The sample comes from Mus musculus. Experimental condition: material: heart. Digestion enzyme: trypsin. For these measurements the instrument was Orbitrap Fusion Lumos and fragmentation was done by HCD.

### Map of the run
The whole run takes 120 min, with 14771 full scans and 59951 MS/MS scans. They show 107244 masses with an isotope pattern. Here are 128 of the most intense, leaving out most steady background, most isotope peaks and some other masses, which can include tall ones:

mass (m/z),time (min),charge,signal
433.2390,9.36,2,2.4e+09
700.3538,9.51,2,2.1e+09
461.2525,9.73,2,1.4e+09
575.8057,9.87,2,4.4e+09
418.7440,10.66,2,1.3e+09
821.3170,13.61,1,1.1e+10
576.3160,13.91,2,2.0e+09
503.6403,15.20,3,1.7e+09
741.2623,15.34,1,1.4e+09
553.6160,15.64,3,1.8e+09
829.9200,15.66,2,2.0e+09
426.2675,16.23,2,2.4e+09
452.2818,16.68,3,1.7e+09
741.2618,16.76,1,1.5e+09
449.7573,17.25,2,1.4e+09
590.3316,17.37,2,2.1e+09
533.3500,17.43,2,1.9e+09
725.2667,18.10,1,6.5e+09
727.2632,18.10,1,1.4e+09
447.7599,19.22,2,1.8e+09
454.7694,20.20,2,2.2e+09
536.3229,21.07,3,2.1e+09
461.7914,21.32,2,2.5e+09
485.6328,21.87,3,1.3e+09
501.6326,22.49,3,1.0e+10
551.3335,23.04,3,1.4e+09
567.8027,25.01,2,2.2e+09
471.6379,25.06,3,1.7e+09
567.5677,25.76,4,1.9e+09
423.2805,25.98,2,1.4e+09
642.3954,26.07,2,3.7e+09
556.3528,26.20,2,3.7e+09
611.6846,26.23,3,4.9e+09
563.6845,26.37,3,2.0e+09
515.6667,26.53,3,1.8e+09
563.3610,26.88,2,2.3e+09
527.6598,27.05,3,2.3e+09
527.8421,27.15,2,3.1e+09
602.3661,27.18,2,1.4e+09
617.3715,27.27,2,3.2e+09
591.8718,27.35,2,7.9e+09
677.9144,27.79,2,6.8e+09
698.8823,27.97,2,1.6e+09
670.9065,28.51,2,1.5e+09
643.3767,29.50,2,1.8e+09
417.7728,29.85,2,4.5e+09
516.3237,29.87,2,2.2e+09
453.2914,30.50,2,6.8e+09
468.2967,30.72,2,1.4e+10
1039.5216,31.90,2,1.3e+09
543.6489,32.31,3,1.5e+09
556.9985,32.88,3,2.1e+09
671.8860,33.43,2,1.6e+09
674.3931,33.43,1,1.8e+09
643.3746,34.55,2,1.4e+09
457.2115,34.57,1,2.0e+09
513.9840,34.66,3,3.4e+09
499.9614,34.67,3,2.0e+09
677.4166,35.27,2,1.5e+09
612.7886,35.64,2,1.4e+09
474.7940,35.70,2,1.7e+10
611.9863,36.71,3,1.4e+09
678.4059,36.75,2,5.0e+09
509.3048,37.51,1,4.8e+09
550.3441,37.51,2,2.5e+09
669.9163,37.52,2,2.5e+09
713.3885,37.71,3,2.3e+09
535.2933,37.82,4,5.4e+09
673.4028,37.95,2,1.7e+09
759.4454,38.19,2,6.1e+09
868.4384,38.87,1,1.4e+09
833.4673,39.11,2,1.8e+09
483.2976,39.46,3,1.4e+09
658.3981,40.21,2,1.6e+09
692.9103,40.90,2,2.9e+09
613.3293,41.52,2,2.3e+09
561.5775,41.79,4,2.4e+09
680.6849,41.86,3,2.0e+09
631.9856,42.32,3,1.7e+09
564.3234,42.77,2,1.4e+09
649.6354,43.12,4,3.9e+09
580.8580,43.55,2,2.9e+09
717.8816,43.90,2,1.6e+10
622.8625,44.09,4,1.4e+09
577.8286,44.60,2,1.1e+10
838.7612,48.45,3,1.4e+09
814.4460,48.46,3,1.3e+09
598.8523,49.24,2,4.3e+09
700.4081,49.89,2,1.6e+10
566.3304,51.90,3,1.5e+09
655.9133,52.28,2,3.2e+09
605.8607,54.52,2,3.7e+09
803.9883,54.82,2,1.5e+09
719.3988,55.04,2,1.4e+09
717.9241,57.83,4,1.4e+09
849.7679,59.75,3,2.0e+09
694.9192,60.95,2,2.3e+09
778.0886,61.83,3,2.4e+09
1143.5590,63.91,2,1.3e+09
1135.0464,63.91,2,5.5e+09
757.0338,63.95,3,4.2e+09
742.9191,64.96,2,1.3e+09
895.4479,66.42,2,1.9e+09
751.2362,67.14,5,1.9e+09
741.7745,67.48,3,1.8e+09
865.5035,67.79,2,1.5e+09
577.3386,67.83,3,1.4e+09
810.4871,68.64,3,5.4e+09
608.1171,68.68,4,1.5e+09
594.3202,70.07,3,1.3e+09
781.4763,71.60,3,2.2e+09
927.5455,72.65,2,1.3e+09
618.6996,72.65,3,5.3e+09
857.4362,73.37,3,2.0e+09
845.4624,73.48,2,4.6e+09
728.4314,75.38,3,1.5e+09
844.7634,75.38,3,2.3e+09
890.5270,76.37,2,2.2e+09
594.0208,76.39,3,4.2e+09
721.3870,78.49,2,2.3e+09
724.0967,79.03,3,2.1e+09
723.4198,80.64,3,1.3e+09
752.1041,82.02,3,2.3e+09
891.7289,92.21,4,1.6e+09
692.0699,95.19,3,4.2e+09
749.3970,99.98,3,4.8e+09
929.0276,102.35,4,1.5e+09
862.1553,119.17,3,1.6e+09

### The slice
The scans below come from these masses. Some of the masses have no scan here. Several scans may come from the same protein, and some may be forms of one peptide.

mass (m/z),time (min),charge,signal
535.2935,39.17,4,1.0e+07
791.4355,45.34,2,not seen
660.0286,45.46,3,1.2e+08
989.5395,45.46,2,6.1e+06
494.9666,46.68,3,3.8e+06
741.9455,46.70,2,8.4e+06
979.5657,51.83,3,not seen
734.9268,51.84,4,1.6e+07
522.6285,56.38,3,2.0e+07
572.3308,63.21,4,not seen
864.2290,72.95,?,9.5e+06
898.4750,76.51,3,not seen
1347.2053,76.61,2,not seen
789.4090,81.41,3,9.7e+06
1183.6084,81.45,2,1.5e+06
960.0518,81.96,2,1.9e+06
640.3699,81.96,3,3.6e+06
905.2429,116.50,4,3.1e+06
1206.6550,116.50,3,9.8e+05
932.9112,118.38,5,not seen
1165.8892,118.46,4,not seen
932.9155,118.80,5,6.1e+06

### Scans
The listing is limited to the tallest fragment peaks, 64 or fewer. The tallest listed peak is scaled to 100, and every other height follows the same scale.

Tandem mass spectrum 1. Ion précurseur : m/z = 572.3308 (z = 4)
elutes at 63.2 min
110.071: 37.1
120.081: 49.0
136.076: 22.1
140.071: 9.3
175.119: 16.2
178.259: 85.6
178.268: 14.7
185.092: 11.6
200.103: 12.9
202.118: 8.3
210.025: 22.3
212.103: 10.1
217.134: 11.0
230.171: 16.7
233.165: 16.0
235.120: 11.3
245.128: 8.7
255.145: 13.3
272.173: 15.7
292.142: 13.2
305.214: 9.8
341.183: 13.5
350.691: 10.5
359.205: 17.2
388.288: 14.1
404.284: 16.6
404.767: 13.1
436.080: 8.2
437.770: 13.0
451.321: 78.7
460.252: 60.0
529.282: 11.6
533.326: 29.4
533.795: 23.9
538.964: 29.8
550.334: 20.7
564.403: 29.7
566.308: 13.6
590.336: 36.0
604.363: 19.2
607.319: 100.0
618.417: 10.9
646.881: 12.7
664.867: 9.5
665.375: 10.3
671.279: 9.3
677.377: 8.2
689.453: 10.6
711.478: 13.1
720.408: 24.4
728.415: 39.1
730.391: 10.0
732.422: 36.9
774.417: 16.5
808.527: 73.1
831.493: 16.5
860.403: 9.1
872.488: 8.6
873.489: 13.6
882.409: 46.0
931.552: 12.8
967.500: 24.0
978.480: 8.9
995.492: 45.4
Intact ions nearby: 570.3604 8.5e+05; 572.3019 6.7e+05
Annotated peaks: 728.415 -> y10++, 732.422 -> b4, 590.336 -> y8++, 533.326 -> b2, 533.795 -> y7++, 136.076 -> immonium Y, 604.363 -> b3, 404.284 -> b1, 831.493 -> b5, 175.119 -> y1, 646.881 -> y9++, 305.214 -> tag ion
Rank 1: [+304.2071]-VEAQVYILSK[+304.2071]EEGGR (prob. 0.99)
Protein: Elongation factor Tu, mitochondrial (Tufm, Q8BFR5)

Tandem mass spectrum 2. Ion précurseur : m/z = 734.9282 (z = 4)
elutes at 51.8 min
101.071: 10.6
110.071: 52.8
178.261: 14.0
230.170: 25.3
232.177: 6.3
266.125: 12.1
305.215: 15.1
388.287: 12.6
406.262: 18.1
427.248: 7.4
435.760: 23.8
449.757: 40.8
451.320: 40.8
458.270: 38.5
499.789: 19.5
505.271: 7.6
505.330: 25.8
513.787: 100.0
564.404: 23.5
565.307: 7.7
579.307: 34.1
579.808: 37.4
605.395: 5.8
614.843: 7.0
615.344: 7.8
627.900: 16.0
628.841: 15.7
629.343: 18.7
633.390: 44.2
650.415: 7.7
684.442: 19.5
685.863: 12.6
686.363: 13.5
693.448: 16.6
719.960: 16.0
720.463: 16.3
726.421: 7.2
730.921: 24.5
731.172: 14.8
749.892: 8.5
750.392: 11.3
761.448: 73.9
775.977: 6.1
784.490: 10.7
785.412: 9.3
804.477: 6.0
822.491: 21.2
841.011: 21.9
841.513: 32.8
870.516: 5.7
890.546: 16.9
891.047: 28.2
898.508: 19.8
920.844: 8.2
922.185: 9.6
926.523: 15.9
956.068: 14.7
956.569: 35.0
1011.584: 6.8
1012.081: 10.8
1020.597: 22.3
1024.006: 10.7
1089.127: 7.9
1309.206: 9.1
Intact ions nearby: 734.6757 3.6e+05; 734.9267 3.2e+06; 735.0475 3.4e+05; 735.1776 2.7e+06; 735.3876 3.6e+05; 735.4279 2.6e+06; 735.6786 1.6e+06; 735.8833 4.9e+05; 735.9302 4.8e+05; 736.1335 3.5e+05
Annotated peaks: 513.787 -> b6++, 761.448 -> b4, 110.071 -> immonium H, 633.390 -> b3, 451.320 -> y1, 449.757 -> b5++, 579.808 -> b7++ M+1, 579.307 -> b7++, 841.513 -> y9++ M+1, 891.047 -> y10++ M+1, 505.330 -> b2, 564.404 -> y2, 841.011 -> y9++, 822.491 -> y4, 898.508 -> b5, 684.442 -> y6++, 629.343 -> b8++ M+1, 406.262 -> b1, 890.546 -> y10++, 693.448 -> y3, 720.463 -> y7++ M+1, 719.960 -> y7++, 627.900 -> y5++, 628.841 -> b8++, 305.215 -> tag ion, 956.068 -> y11++, 686.363 -> b9++ M+1, 685.863 -> b9++, 266.125 -> internal QH, 750.392 -> b10++ M+1, 1012.081 -> y12-NH3++ M+1, 101.071 -> immonium Q, 785.412 -> b11++, 749.892 -> b10++, 505.271 -> b6-NH3++, 1011.584 -> y12-NH3++, 804.477 -> y4-H2O, 605.395 -> a3, 870.516 -> a5
Rank 1: [+304.2071]-TVQQHQMVNQALK[+304.2071]EEIK[+304.2071] (prob. 0.99)
Protein: BolA-like protein 3 (Bola3, Q8CEI1)

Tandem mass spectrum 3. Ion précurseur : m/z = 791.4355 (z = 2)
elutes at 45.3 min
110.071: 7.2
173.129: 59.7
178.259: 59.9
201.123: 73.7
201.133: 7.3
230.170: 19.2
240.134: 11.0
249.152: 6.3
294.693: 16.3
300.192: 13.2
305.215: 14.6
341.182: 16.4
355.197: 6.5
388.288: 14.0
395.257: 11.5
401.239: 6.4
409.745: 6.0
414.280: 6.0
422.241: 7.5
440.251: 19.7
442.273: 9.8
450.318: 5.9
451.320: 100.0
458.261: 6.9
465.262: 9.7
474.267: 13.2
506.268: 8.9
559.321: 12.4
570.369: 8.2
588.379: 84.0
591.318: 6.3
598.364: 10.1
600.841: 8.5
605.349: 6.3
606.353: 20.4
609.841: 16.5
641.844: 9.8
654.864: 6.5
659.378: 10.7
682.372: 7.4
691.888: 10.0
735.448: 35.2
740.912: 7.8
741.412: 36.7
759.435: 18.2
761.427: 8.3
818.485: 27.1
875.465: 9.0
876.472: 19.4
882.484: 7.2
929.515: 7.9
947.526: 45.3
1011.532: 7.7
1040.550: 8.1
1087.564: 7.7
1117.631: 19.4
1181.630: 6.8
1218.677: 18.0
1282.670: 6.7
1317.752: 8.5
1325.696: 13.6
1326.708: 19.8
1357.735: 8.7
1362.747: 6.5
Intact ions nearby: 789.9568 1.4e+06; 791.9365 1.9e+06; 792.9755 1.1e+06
Annotated peaks: 451.320 -> y1, 588.379 -> y2, 201.123 -> b2, 173.129 -> a2, 947.526 -> y5-CH4SO, 735.448 -> y3, 818.485 -> y4-CH4SO, 440.251 -> b5-H2O, 1117.631 -> y7-CH4SO, 759.435 -> prec-CH4SO++, 1218.677 -> y8-CH4SO, 609.841 -> y8-CH4SO++, 305.215 -> tag ion, 474.267 -> y5-CH4SO++, 300.192 -> b3, 559.321 -> y7-CH4SO++, 641.844 -> y8++, 506.268 -> y5++, 1317.752 -> y9-CH4SO, 570.369 -> y2-H2O, 740.912 -> y10++, 1011.532 -> y5, 682.372 -> b7-H2O, 110.071 -> immonium H, 882.484 -> y4, 458.261 -> b5, 1181.630 -> y7, 1282.670 -> y8, 401.239 -> b4, 591.318 -> y7++
Rank 1: TVVTGIEM[+15.9949]FHK[+304.2071] (prob. 0.99)
Protein: Elongation factor Tu, mitochondrial (Tufm, Q8BFR5)

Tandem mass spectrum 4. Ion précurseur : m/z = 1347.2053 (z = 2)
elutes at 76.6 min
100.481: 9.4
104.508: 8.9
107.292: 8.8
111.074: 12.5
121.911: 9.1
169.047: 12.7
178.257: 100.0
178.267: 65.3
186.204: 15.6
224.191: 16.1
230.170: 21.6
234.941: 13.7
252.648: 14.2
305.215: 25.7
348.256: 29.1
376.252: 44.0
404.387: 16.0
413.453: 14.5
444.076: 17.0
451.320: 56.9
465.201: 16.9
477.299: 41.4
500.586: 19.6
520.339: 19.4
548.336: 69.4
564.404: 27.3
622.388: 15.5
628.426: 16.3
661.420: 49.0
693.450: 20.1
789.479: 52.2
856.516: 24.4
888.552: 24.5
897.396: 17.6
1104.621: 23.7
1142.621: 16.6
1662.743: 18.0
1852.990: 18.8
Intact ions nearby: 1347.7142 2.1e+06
Annotated peaks: 548.336 -> b3, 451.320 -> y1, 789.479 -> b5, 661.420 -> b4, 376.252 -> b1, 477.299 -> b2, 348.256 -> a1, 564.404 -> y2, 305.215 -> tag ion, 888.552 -> b6, 856.516 -> y4, 1104.621 -> b8, 693.450 -> y3, 520.339 -> a3
Rank 1: [+304.2071]-ATAIQVTDISGGC[+57.0215]GAMYEIK[+304.2071] (prob. 0.90)
Protein: BolA-like protein 3 (Bola3, Q8CEI1)

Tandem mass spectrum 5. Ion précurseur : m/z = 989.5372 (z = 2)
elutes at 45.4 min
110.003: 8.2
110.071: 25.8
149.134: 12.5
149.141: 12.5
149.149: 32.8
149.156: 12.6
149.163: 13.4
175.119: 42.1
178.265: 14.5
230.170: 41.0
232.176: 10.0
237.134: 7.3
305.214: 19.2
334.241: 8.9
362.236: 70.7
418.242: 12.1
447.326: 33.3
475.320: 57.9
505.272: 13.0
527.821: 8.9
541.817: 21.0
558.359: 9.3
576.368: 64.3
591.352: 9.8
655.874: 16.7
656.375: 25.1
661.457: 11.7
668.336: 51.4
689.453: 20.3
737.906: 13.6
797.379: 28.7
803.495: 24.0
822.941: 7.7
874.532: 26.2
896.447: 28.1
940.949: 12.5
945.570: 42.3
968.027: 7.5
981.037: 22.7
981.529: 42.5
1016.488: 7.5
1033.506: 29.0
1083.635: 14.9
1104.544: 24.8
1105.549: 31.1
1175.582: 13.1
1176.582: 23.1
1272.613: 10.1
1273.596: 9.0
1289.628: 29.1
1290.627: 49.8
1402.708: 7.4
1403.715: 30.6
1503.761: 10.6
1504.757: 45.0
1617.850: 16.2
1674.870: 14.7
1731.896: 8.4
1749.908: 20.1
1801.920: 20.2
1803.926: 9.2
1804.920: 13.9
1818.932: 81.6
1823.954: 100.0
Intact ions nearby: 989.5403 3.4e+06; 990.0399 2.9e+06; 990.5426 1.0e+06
Annotated peaks: 362.236 -> b1, 576.368 -> b3, 475.320 -> b2, 668.336 -> y6, 945.570 -> b7, 175.119 -> y1, 447.326 -> a2, 1105.549 -> y10 M+1, 1289.628 -> y12, 1033.506 -> y9, 797.379 -> y7, 896.447 -> y8, 874.532 -> b6, 110.071 -> immonium H, 656.375 -> b10++ M+1, 1104.544 -> y10, 803.495 -> b5, 541.817 -> b8++, 689.453 -> b4, 305.214 -> tag ion, 655.874 -> b10++, 1175.582 -> y11, 505.272 -> y5, 418.242 -> y4, 661.457 -> a4, 1503.761 -> y14, 591.352 -> b9++, 558.359 -> b3-H2O, 334.241 -> a1, 1016.488 -> y9-NH3, 1402.708 -> y13, 237.134 -> internal HV
Rank 1: [+304.2071]-GITINAAHVEYSTAAR (prob. 0.99)
Protein: Elongation factor Tu, mitochondrial (Tufm, Q8BFR5)

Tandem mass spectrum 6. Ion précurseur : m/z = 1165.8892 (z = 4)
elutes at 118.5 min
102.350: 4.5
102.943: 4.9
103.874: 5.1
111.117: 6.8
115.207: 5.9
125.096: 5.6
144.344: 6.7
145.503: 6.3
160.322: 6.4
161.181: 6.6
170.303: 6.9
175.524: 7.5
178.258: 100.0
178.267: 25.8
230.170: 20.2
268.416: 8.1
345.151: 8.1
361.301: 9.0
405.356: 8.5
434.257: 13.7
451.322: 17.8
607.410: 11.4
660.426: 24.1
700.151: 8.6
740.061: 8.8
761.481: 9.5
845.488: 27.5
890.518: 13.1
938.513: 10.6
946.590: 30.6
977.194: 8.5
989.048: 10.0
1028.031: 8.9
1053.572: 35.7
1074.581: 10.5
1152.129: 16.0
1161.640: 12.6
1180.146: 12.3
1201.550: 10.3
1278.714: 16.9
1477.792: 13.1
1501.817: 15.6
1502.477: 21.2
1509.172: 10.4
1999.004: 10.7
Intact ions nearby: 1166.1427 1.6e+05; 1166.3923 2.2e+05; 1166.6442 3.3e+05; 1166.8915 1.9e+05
Annotated peaks: 1053.572 -> b13++, 946.590 -> y6, 845.488 -> b9++, 660.426 -> b3, 451.322 -> y1, 1501.817 -> b22++, 434.257 -> b1, 890.518 -> b5, 1477.792 -> y25-NH3++, 1161.640 -> prec-NH3++++, 1180.146 -> y19++, 607.410 -> y3, 938.513 -> b11++, 761.481 -> b4
Rank 1: [+304.2071]-ELLTEFGYK[+304.2071]GEETPVIVGSALC[+57.0215]ALEQRDPELGVK[+304.2071] (prob. 0.90)
Protein: Elongation factor Tu, mitochondrial (Tufm, Q8BFR5)

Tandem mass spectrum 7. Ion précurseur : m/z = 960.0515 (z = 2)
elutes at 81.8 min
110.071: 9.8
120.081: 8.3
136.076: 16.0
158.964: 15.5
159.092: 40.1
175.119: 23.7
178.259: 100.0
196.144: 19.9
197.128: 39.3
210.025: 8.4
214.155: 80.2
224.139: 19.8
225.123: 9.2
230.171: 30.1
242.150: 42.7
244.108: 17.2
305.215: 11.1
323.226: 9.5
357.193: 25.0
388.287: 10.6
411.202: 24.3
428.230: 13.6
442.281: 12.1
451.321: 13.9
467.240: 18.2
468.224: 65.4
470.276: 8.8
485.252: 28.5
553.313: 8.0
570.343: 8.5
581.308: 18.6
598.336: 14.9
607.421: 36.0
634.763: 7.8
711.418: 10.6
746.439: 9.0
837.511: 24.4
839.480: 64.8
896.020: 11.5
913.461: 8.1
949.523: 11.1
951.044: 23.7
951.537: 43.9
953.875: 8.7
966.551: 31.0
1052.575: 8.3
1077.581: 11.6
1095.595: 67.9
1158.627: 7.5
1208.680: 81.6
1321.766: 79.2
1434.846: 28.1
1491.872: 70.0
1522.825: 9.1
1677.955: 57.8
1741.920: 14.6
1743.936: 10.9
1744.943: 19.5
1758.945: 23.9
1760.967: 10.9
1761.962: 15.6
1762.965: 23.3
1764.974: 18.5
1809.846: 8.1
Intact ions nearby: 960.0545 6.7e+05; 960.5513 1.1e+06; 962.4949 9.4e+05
Annotated peaks: 1208.680 -> y7, 214.155 -> a2, 1321.766 -> y8, 1491.872 -> y10, 1095.595 -> y6, 468.224 -> b4-NH3, 839.480 -> y11++, 1677.955 -> y11, 951.537 -> prec-NH3++, 242.150 -> b2, 159.092 -> immonium W, 607.421 -> y2, 966.551 -> y5, 485.252 -> b4, 1434.846 -> y9, 357.193 -> internal LWG, 837.511 -> y4, 411.202 -> b3-NH3, 951.044 -> prec-H2O++, 175.119 -> y1, 224.139 -> b2-H2O, 581.308 -> b5-NH3, 467.240 -> b4-H2O, 244.108 -> internal WG, 598.336 -> b5, 428.230 -> b3, 1077.581 -> y6-H2O, 896.020 -> y12++, 305.215 -> tag ion, 949.523 -> y5-NH3, 711.418 -> b6, 225.123 -> b2-NH3, 746.439 -> y10++, 470.276 -> internal LWGL, 570.343 -> a5
Rank 1: QLWGLLIEETEK[+304.2071]R (prob. 0.99)
Protein: Spectrin beta chain, non-erythrocytic 1 (Sptbn1, Q62261)

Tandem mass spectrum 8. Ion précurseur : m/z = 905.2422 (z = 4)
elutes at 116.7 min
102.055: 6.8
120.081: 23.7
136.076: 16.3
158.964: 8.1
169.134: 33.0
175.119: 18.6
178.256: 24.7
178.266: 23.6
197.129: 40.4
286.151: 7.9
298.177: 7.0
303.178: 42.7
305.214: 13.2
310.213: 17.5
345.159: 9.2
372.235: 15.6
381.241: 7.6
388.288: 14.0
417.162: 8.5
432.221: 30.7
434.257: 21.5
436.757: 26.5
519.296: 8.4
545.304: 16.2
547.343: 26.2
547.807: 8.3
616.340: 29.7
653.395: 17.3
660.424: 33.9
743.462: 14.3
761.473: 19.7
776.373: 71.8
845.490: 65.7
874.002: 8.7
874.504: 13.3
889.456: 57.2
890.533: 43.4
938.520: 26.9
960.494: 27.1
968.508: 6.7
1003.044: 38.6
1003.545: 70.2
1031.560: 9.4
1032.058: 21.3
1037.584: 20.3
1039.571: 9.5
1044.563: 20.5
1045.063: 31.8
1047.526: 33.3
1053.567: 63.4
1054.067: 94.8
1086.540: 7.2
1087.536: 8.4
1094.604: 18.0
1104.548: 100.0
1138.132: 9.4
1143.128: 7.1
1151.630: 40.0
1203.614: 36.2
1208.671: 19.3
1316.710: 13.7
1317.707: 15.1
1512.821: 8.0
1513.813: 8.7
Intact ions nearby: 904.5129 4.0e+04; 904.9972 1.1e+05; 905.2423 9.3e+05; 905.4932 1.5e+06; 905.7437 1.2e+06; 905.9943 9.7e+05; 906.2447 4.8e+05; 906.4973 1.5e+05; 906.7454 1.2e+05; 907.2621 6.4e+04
Relative to scan 6, this peptide measures about 1042.59 Da lighter. Recurring here: that scan's b1, b3, b4, b9++, b11++ and b13++.
Annotated peaks: 1104.548 -> y10, 1054.067 -> b13++ M+1, 776.373 -> y6, 1003.545 -> b12++ M+1, 845.490 -> b9++, 1053.567 -> b13++, 889.456 -> y7, 303.178 -> y2, 197.129 -> internal PV, 1151.630 -> b15++, 1003.044 -> b12++, 1203.614 -> y11, 660.424 -> b3, 1047.526 -> y9, 169.134 -> internal PV-CO, 1045.063 -> b13-NH3++, 432.221 -> y3, 616.340 -> y5, 960.494 -> y8, 938.520 -> b11++, 547.343 -> b2, 120.081 -> immonium F, 434.257 -> b1, 1044.563 -> b13-H2O++, 1037.584 -> b6, 761.473 -> b4, 175.119 -> y1, 1094.604 -> b7, 310.213 -> internal PVI, 653.395 -> internal GYK[+304.2071], 136.076 -> immonium Y, 545.304 -> y4, 1317.707 -> y12 M+1, 743.462 -> b4-H2O, 1316.710 -> y12, 874.504 -> b10++ M+1, 305.214 -> tag ion, 345.159 -> internal ALC[+57.0215], 1513.813 -> y14 M+1, 874.002 -> b10++, 417.162 -> internal GEET, 1087.536 -> y10-H2O M+1, 1512.821 -> y14, 286.151 -> y2-NH3, 1086.540 -> y10-H2O, 298.177 -> internal TPV, 102.055 -> immonium E
Rank 1: [+304.2071]-ELLTEFGYK[+304.2071]GEETPVIVGSALC[+57.0215]ALEQR (prob. 0.98)
Protein: Elongation factor Tu, mitochondrial (Tufm, Q8BFR5)

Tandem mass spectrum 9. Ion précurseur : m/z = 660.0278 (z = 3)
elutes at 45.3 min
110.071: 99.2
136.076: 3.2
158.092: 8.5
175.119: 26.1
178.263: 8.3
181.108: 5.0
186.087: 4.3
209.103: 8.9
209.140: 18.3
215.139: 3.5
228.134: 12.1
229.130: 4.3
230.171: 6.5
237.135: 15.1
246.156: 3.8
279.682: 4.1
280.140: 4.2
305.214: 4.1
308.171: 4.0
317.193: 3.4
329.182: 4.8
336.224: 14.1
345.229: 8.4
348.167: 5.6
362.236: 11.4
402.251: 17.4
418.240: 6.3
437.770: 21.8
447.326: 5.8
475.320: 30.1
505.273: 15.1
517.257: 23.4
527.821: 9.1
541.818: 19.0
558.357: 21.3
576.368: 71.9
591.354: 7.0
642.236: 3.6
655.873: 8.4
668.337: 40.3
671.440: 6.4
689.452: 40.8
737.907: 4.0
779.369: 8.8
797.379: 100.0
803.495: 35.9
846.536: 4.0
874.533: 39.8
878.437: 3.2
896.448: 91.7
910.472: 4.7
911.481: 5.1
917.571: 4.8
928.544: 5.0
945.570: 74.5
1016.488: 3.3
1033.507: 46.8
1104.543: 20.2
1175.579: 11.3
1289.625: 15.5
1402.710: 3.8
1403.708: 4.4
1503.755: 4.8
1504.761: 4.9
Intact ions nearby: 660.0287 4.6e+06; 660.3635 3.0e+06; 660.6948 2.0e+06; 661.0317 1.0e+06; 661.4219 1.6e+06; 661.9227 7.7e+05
Same neutral mass as scan 5, in a different charge state and at about the same time. Shared peaks include scan 5's y7, y8, y9, y10, y11, y12, y13 and y14.
Annotated peaks: 797.379 -> y7, 110.071 -> immonium H, 896.448 -> y8, 945.570 -> b7, 576.368 -> b3, 1033.507 -> y9, 689.452 -> b4, 668.337 -> y6, 874.533 -> b6, 803.495 -> b5, 475.320 -> b2, 175.119 -> y1, 517.257 -> y9++, 558.357 -> b3-H2O, 1104.543 -> y10, 541.818 -> b8++, 209.140 -> internal HV-CO, 1289.625 -> y12, 505.273 -> y5, 237.135 -> internal HV, 228.134 -> internal IN, 362.236 -> b1, 1175.579 -> y11, 209.103 -> internal AH, 779.369 -> y7-H2O, 158.092 -> y1-NH3, 655.873 -> b10++, 591.354 -> b9++, 671.440 -> b4-H2O, 418.240 -> y4, 447.326 -> a2, 928.544 -> b7-NH3, 181.108 -> internal AH-CO, 1504.761 -> y14 M+1, 1503.755 -> y14, 329.182 -> internal TIN, 917.571 -> a7, 1403.708 -> y13 M+1, 186.087 -> internal NA, 229.130 -> y2-NH3, 280.140 -> internal AAH, 305.214 -> tag ion, 308.171 -> internal AHV, 846.536 -> a6, 1402.710 -> y13, 246.156 -> y2, 215.139 -> internal IT, 317.193 -> y3, 1016.488 -> y9-NH3, 878.437 -> y8-H2O, 136.076 -> immonium Y
Rank 1: [+304.2071]-GITINAAHVEYSTAAR (prob. 0.99)
Protein: Elongation factor Tu, mitochondrial (Tufm, Q8BFR5)

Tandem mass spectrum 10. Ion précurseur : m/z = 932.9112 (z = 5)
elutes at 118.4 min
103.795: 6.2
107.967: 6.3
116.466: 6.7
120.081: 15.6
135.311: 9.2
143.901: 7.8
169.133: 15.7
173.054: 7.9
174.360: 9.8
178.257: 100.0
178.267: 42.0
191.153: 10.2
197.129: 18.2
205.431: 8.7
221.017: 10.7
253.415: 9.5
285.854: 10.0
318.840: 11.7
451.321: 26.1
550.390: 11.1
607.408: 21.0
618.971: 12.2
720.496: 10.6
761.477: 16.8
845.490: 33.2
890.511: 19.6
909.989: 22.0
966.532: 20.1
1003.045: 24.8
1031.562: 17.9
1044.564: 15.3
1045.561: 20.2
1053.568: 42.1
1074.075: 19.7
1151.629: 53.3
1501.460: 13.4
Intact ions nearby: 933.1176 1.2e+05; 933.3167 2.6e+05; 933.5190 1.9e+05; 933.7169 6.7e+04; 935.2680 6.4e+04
Same neutral mass as scan 6, in a different charge state and at about the same time. Shared peaks include scan 6's b4, b5, b9++, b13++, y1 and y3.
Annotated peaks: 1151.629 -> b15++, 1053.568 -> b13++, 845.490 -> b9++, 451.321 -> y1, 1003.045 -> b12++, 909.989 -> y13++, 607.408 -> y3, 1045.561 -> y16++, 966.532 -> y14++, 1074.075 -> y17++, 890.511 -> b5, 197.129 -> internal PV, 761.477 -> b4, 169.133 -> internal PV-CO, 120.081 -> immonium F, 1044.564 -> b13-H2O++, 550.390 -> y2, 720.496 -> y4
Rank 1: [+304.2071]-ELLTEFGYK[+304.2071]GEETPVIVGSALC[+57.0215]ALEQRDPELGVK[+304.2071] (prob. 0.90)
Protein: Elongation factor Tu, mitochondrial (Tufm, Q8BFR5)

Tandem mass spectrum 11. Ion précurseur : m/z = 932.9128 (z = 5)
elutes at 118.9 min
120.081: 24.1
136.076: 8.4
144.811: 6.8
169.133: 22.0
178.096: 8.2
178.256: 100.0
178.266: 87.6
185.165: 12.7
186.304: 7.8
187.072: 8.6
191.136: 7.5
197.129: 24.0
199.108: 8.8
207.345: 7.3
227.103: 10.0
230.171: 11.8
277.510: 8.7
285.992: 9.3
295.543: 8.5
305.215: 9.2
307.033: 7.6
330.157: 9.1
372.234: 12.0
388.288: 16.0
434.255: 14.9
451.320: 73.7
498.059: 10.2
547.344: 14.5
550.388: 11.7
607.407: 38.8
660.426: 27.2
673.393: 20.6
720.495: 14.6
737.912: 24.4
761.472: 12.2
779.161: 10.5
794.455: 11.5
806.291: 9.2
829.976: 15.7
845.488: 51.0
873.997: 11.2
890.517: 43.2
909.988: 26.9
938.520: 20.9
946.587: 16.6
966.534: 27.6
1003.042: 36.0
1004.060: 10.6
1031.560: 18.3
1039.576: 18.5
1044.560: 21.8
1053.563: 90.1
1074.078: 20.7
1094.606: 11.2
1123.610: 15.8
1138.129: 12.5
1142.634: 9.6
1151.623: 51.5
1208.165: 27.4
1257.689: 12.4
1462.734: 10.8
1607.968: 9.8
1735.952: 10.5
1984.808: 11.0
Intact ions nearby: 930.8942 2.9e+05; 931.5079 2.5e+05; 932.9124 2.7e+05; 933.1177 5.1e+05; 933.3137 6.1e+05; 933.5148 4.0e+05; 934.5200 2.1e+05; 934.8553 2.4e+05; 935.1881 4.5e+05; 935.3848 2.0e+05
The same neutral mass as scan 6, in a different charge state and at about the same time. Shared peaks include scan 6's b4, b5, b9++, b11++, b13++, y1, y3 and y6.
Annotated peaks: 1053.563 -> b13++, 451.320 -> y1, 1151.623 -> b15++, 845.488 -> b9++, 890.517 -> b5, 607.407 -> y3, 1003.042 -> b12++, 966.534 -> y14++, 1208.165 -> b16++, 660.426 -> b3, 909.988 -> y13++, 737.912 -> y10++, 120.081 -> immonium F, 197.129 -> internal PV, 169.133 -> internal PV-CO, 1044.560 -> b13-H2O++, 938.520 -> b11++, 1074.078 -> y17++, 673.393 -> y9++, 946.587 -> y6, 1123.610 -> y18++, 829.976 -> y12++, 434.255 -> b1, 720.495 -> y4, 547.344 -> b2, 761.472 -> b4, 550.388 -> y2, 794.455 -> y11++, 873.997 -> b10++, 1094.606 -> b7, 227.103 -> internal PE, 1142.634 -> b15-H2O++, 305.215 -> tag ion, 199.108 -> internal TP, 187.072 -> internal GE, 136.076 -> immonium Y
Rank 1: [+304.2071]-ELLTEFGYK[+304.2071]GEETPVIVGSALC[+57.0215]ALEQRDPELGVK[+304.2071] (prob. 0.99)
Protein: Elongation factor Tu, mitochondrial (Tufm, Q8BFR5)

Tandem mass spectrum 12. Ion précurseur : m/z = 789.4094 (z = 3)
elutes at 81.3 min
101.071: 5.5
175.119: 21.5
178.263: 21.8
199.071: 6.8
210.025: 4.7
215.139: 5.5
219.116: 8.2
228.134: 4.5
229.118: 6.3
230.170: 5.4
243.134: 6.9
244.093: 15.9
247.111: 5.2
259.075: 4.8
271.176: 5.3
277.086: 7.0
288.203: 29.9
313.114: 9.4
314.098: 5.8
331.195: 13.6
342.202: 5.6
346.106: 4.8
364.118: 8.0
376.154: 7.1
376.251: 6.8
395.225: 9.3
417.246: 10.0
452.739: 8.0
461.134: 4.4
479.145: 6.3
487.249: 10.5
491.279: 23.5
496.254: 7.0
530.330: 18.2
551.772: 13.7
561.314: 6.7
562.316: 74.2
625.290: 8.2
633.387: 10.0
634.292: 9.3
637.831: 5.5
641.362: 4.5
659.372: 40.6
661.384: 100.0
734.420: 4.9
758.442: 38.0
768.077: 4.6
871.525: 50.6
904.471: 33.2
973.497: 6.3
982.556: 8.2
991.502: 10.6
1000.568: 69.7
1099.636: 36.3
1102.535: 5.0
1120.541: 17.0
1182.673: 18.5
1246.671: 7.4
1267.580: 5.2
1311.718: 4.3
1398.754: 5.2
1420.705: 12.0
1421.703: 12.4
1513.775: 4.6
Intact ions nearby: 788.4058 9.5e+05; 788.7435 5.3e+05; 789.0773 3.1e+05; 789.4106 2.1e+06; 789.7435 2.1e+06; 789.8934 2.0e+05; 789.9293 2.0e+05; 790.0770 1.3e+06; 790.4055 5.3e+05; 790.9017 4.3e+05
Annotated peaks: 661.384 -> b4, 562.316 -> b3, 1000.568 -> y8, 871.525 -> y7, 659.372 -> y5, 758.442 -> y6, 1099.636 -> y9, 904.471 -> b6, 288.203 -> y2, 491.279 -> b2, 175.119 -> y1, 1182.673 -> y10-CH4SO, 530.330 -> y4, 1120.541 -> b8, 244.093 -> internal QD, 991.502 -> b7, 633.387 -> a4, 417.246 -> y3, 219.116 -> internal M[+15.9949]V-CO, 982.556 -> y8-H2O, 364.118 -> internal SEM[+15.9949], 1246.671 -> y10, 376.154 -> internal EM[+15.9949]V, 277.086 -> internal EM[+15.9949], 243.134 -> internal EL, 376.251 -> b1, 973.497 -> b7-H2O, 229.118 -> internal VE, 479.145 -> internal DSEM[+15.9949], 342.202 -> internal VEL, 101.071 -> immonium Q, 215.139 -> internal EL-CO, 271.176 -> y2-NH3, 1267.580 -> b9, 247.111 -> internal M[+15.9949]V, 1398.754 -> y12-CH4SO, 1102.535 -> b8-H2O, 259.075 -> internal EM[+15.9949]-H2O, 346.106 -> internal SEM[+15.9949]-H2O, 1513.775 -> y13-CH4SO, 768.077 -> prec-CH4SO+++, 641.362 -> y5-H2O, 228.134 -> internal VQ, 1311.718 -> y11-CH4SO
Rank 1: [+304.2071]-ADAVQDSEM[+15.9949]VELVELEIR (prob. 0.99)
Protein: Elongation factor Tu, mitochondrial (Tufm, Q8BFR5)

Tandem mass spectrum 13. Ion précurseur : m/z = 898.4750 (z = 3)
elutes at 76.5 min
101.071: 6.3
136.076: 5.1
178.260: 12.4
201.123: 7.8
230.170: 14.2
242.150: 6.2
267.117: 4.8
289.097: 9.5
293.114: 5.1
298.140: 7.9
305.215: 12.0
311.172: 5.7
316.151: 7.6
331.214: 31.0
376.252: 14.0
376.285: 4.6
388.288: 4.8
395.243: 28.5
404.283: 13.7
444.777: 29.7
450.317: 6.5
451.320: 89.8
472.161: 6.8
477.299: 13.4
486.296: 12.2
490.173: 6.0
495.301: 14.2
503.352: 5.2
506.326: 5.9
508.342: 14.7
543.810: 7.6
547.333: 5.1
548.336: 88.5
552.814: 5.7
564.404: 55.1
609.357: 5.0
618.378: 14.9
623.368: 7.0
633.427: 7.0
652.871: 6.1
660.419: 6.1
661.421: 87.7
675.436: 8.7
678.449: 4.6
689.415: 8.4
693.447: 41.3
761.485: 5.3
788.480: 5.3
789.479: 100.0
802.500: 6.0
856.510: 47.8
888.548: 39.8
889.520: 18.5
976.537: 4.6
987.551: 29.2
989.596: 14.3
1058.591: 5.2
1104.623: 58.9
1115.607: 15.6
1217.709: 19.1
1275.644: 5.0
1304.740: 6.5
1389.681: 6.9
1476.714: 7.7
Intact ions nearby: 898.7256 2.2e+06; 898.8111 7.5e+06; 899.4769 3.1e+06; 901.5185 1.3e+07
The same neutral mass as scan 4, at another charge and at about the same time. The peaks in common include that scan's b4, b5, b6, b8, y1, y2, y3 and y4.
Annotated peaks: 789.479 -> b5, 451.320 -> y1, 548.336 -> b3, 661.421 -> b4, 1104.623 -> b8, 564.404 -> y2, 856.510 -> y4, 693.447 -> y3, 888.548 -> b6, 987.551 -> y5, 1217.709 -> b9, 1115.607 -> y7, 989.596 -> b7, 376.252 -> b1, 477.299 -> b2, 305.215 -> tag ion, 289.097 -> internal C[+57.0215]GA, 675.436 -> y3-H2O, 298.140 -> internal VTD-H2O, 201.123 -> internal VT, 1476.714 -> y11, 316.151 -> internal VTD, 633.427 -> a4, 1389.681 -> y10, 1304.740 -> b10, 101.071 -> immonium Q, 242.150 -> internal IQ, 761.485 -> a5, 1058.591 -> y6, 136.076 -> immonium Y, 293.114 -> internal YE, 1275.644 -> y8
Rank 1: [+304.2071]-ATAIQVTDISGGC[+57.0215]GAMYEIK[+304.2071] (prob. 0.99)
Protein: BolA-like protein 3 (Bola3, Q8CEI1)

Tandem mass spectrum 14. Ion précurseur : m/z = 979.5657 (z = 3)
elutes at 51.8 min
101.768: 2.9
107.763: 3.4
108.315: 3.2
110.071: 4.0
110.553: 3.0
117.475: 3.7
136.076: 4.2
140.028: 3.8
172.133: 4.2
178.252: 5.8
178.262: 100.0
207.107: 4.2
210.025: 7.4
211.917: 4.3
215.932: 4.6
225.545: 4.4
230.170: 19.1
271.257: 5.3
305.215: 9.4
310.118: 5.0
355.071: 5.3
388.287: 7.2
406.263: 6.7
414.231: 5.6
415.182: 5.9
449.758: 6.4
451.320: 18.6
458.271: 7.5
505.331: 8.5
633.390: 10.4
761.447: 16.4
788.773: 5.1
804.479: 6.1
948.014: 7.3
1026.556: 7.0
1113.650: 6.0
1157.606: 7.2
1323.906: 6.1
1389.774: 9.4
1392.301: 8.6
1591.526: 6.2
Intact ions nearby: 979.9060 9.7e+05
The same neutral mass as scan 2, at another charge and at about the same time. Shared peaks include that scan's b1, b2, b3, b4, b5++ and y1.
Annotated peaks: 451.320 -> y1, 761.447 -> b4, 633.390 -> b3, 305.215 -> tag ion, 505.331 -> b2, 1157.606 -> b7, 1026.556 -> b6, 406.263 -> b1, 449.758 -> b5++, 804.479 -> y4-H2O, 110.071 -> immonium H
Rank 1: [+304.2071]-TVQQHQMVNQALK[+304.2071]EEIK[+304.2071] (prob. 0.99)
Protein: BolA-like protein 3 (Bola3, Q8CEI1)

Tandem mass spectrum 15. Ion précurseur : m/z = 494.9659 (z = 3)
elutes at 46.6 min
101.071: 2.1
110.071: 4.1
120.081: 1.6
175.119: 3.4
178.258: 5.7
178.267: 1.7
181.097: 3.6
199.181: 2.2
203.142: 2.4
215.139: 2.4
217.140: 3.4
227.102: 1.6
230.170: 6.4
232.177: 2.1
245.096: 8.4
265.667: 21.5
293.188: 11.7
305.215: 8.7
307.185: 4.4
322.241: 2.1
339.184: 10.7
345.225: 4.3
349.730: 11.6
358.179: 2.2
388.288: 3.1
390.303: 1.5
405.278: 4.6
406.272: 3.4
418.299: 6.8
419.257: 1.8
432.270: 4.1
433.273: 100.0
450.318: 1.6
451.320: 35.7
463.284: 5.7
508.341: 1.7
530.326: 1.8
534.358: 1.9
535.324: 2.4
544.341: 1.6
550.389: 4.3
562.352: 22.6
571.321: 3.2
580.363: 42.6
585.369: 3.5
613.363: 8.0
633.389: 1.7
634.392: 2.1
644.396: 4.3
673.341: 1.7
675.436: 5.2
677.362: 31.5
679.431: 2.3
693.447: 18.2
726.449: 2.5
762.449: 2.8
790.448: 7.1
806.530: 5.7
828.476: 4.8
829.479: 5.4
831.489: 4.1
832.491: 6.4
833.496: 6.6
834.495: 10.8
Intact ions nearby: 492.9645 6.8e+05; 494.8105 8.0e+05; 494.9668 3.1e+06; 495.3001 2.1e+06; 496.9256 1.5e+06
Annotated peaks: 433.273 -> b1, 580.363 -> y2, 451.320 -> y1, 677.362 -> b3, 562.352 -> y2-H2O, 693.447 -> y3, 305.215 -> tag ion, 245.096 -> internal PM[+15.9949], 613.363 -> b3-CH4SO, 790.448 -> b4, 806.530 -> y4, 675.436 -> y3-H2O, 405.278 -> a1, 762.449 -> a4, 726.449 -> b4-CH4SO, 358.179 -> internal PM[+15.9949]I, 101.071 -> immonium Q, 530.326 -> b2
Rank 1: [+304.2071]-QPM[+15.9949]ILEK[+304.2071] (prob. 0.99)
Protein: Elongation factor Tu, mitochondrial (Tufm, Q8BFR5)

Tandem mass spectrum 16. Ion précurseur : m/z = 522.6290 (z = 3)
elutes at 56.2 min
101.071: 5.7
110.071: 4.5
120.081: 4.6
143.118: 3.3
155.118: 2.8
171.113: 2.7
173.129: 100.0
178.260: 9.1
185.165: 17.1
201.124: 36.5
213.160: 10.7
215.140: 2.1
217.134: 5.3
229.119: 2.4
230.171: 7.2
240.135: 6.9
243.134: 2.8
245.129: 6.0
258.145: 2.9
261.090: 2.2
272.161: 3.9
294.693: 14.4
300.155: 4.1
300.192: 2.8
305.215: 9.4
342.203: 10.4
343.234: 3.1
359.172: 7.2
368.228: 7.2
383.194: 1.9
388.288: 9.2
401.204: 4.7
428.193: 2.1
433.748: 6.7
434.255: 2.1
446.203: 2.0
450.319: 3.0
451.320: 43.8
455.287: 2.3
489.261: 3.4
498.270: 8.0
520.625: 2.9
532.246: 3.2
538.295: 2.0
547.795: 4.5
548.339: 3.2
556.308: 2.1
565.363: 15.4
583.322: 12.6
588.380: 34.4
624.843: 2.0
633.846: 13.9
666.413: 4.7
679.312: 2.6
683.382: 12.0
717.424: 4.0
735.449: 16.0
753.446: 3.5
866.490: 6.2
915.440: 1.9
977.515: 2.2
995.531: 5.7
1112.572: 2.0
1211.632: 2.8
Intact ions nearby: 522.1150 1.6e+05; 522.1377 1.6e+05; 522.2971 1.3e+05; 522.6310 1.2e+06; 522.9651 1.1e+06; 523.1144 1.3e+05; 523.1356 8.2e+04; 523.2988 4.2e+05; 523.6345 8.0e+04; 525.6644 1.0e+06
Against scan 3, the neutral mass is about 15.99 Da lighter. Recurring here: scan 3's b2, b3, y1, y2 and y3. Moved by the same mass, divided by the ion's charge: scan 3's y4 to 866.490, y5 to 995.531, y5++ to 498.270, y7++ to 583.322, y8++ to 633.846.
Annotated peaks: 173.129 -> a2, 451.320 -> y1, 201.124 -> b2, 588.380 -> y2, 735.449 -> y3, 294.693 -> y2++, 633.846 -> y8++, 583.322 -> y7++, 683.382 -> y9++, 305.215 -> tag ion, 498.270 -> y5++, 368.228 -> y3++, 240.135 -> internal VTG-H2O, 433.748 -> y4++, 866.490 -> y4, 995.531 -> y5, 401.204 -> internal TGIE, 120.081 -> immonium F, 110.071 -> immonium H, 300.155 -> internal GIE, 272.161 -> internal TGI, 489.261 -> y5-H2O++, 143.118 -> internal GI-CO, 258.145 -> internal VTG, 243.134 -> internal IE, 300.192 -> b3, 171.113 -> internal GI, 261.090 -> internal EM, 977.515 -> y5-H2O, 215.140 -> internal IE-CO, 624.843 -> y8-H2O++
Rank 1: TVVTGIEMFHK[+304.2071] (prob. 0.99)
Protein: Elongation factor Tu, mitochondrial (Tufm, Q8BFR5)

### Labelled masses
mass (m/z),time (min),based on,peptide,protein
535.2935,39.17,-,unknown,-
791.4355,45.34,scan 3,TVVTGIEM[+15.9949]FHK[+304.2071],Tufm
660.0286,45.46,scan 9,[+304.2071]-GITINAAHVEYSTAAR,Tufm
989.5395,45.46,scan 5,[+304.2071]-GITINAAHVEYSTAAR,Tufm
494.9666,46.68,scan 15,[+304.2071]-QPM[+15.9949]ILEK[+304.2071],Tufm
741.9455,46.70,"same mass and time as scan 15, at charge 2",[+304.2071]-QPM[+15.9949]ILEK[+304.2071],Tufm
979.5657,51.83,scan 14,[+304.2071]-TVQQHQMVNQALK[+304.2071]EEIK[+304.2071],Bola3
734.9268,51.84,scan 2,[+304.2071]-TVQQHQMVNQALK[+304.2071]EEIK[+304.2071],Bola3
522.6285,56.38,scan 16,TVVTGIEMFHK[+304.2071],Tufm
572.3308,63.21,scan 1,[+304.2071]-VEAQVYILSK[+304.2071]EEGGR,Tufm
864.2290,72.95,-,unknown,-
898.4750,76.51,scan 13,[+304.2071]-ATAIQVTDISGGC[+57.0215]GAMYEIK[+304.2071],Bola3
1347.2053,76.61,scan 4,[+304.2071]-ATAIQVTDISGGC[+57.0215]GAMYEIK[+304.2071],Bola3
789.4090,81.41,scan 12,[+304.2071]-ADAVQDSEM[+15.9949]VELVELEIR,Tufm
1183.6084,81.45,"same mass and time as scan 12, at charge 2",[+304.2071]-ADAVQDSEM[+15.9949]VELVELEIR,Tufm
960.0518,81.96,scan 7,QLWGLLIEETEK[+304.2071]R,Sptbn1
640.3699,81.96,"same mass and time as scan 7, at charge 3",QLWGLLIEETEK[+304.2071]R,Sptbn1
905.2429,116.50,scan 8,[+304.2071]-ELLTEFGYK[+304.2071]GEETPVIVGSALC[+57.0215]ALEQR,Tufm
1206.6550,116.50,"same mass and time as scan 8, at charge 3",[+304.2071]-ELLTEFGYK[+304.2071]GEETPVIVGSALC[+57.0215]ALEQR,Tufm
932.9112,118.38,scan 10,[+304.2071]-ELLTEFGYK[+304.2071]GEETPVIVGSALC[+57.0215]ALEQRDPELGVK[+304.2071],Tufm
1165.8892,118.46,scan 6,[+304.2071]-ELLTEFGYK[+304.2071]GEETPVIVGSALC[+57.0215]ALEQRDPELGVK[+304.2071],Tufm
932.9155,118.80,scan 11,[+304.2071]-ELLTEFGYK[+304.2071]GEETPVIVGSALC[+57.0215]ALEQRDPELGVK[+304.2071],Tufm

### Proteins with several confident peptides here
- Scans 1, 3, 5, 6, 8, 9, 10, 11, 12, 15 and 16: 7 peptides of Elongation factor Tu, mitochondrial (Tufm, Q8BFR5). These scans cover residues 105-120, 183-234, 301-311, 352-366 and 412-418 of its 452 residues.
- Scans 2, 4, 13 and 14: 2 peptides of BolA-like protein 3 (Bola3, Q8CEI1). These scans cover residues 50-69 and 80-96 of its 110 residues.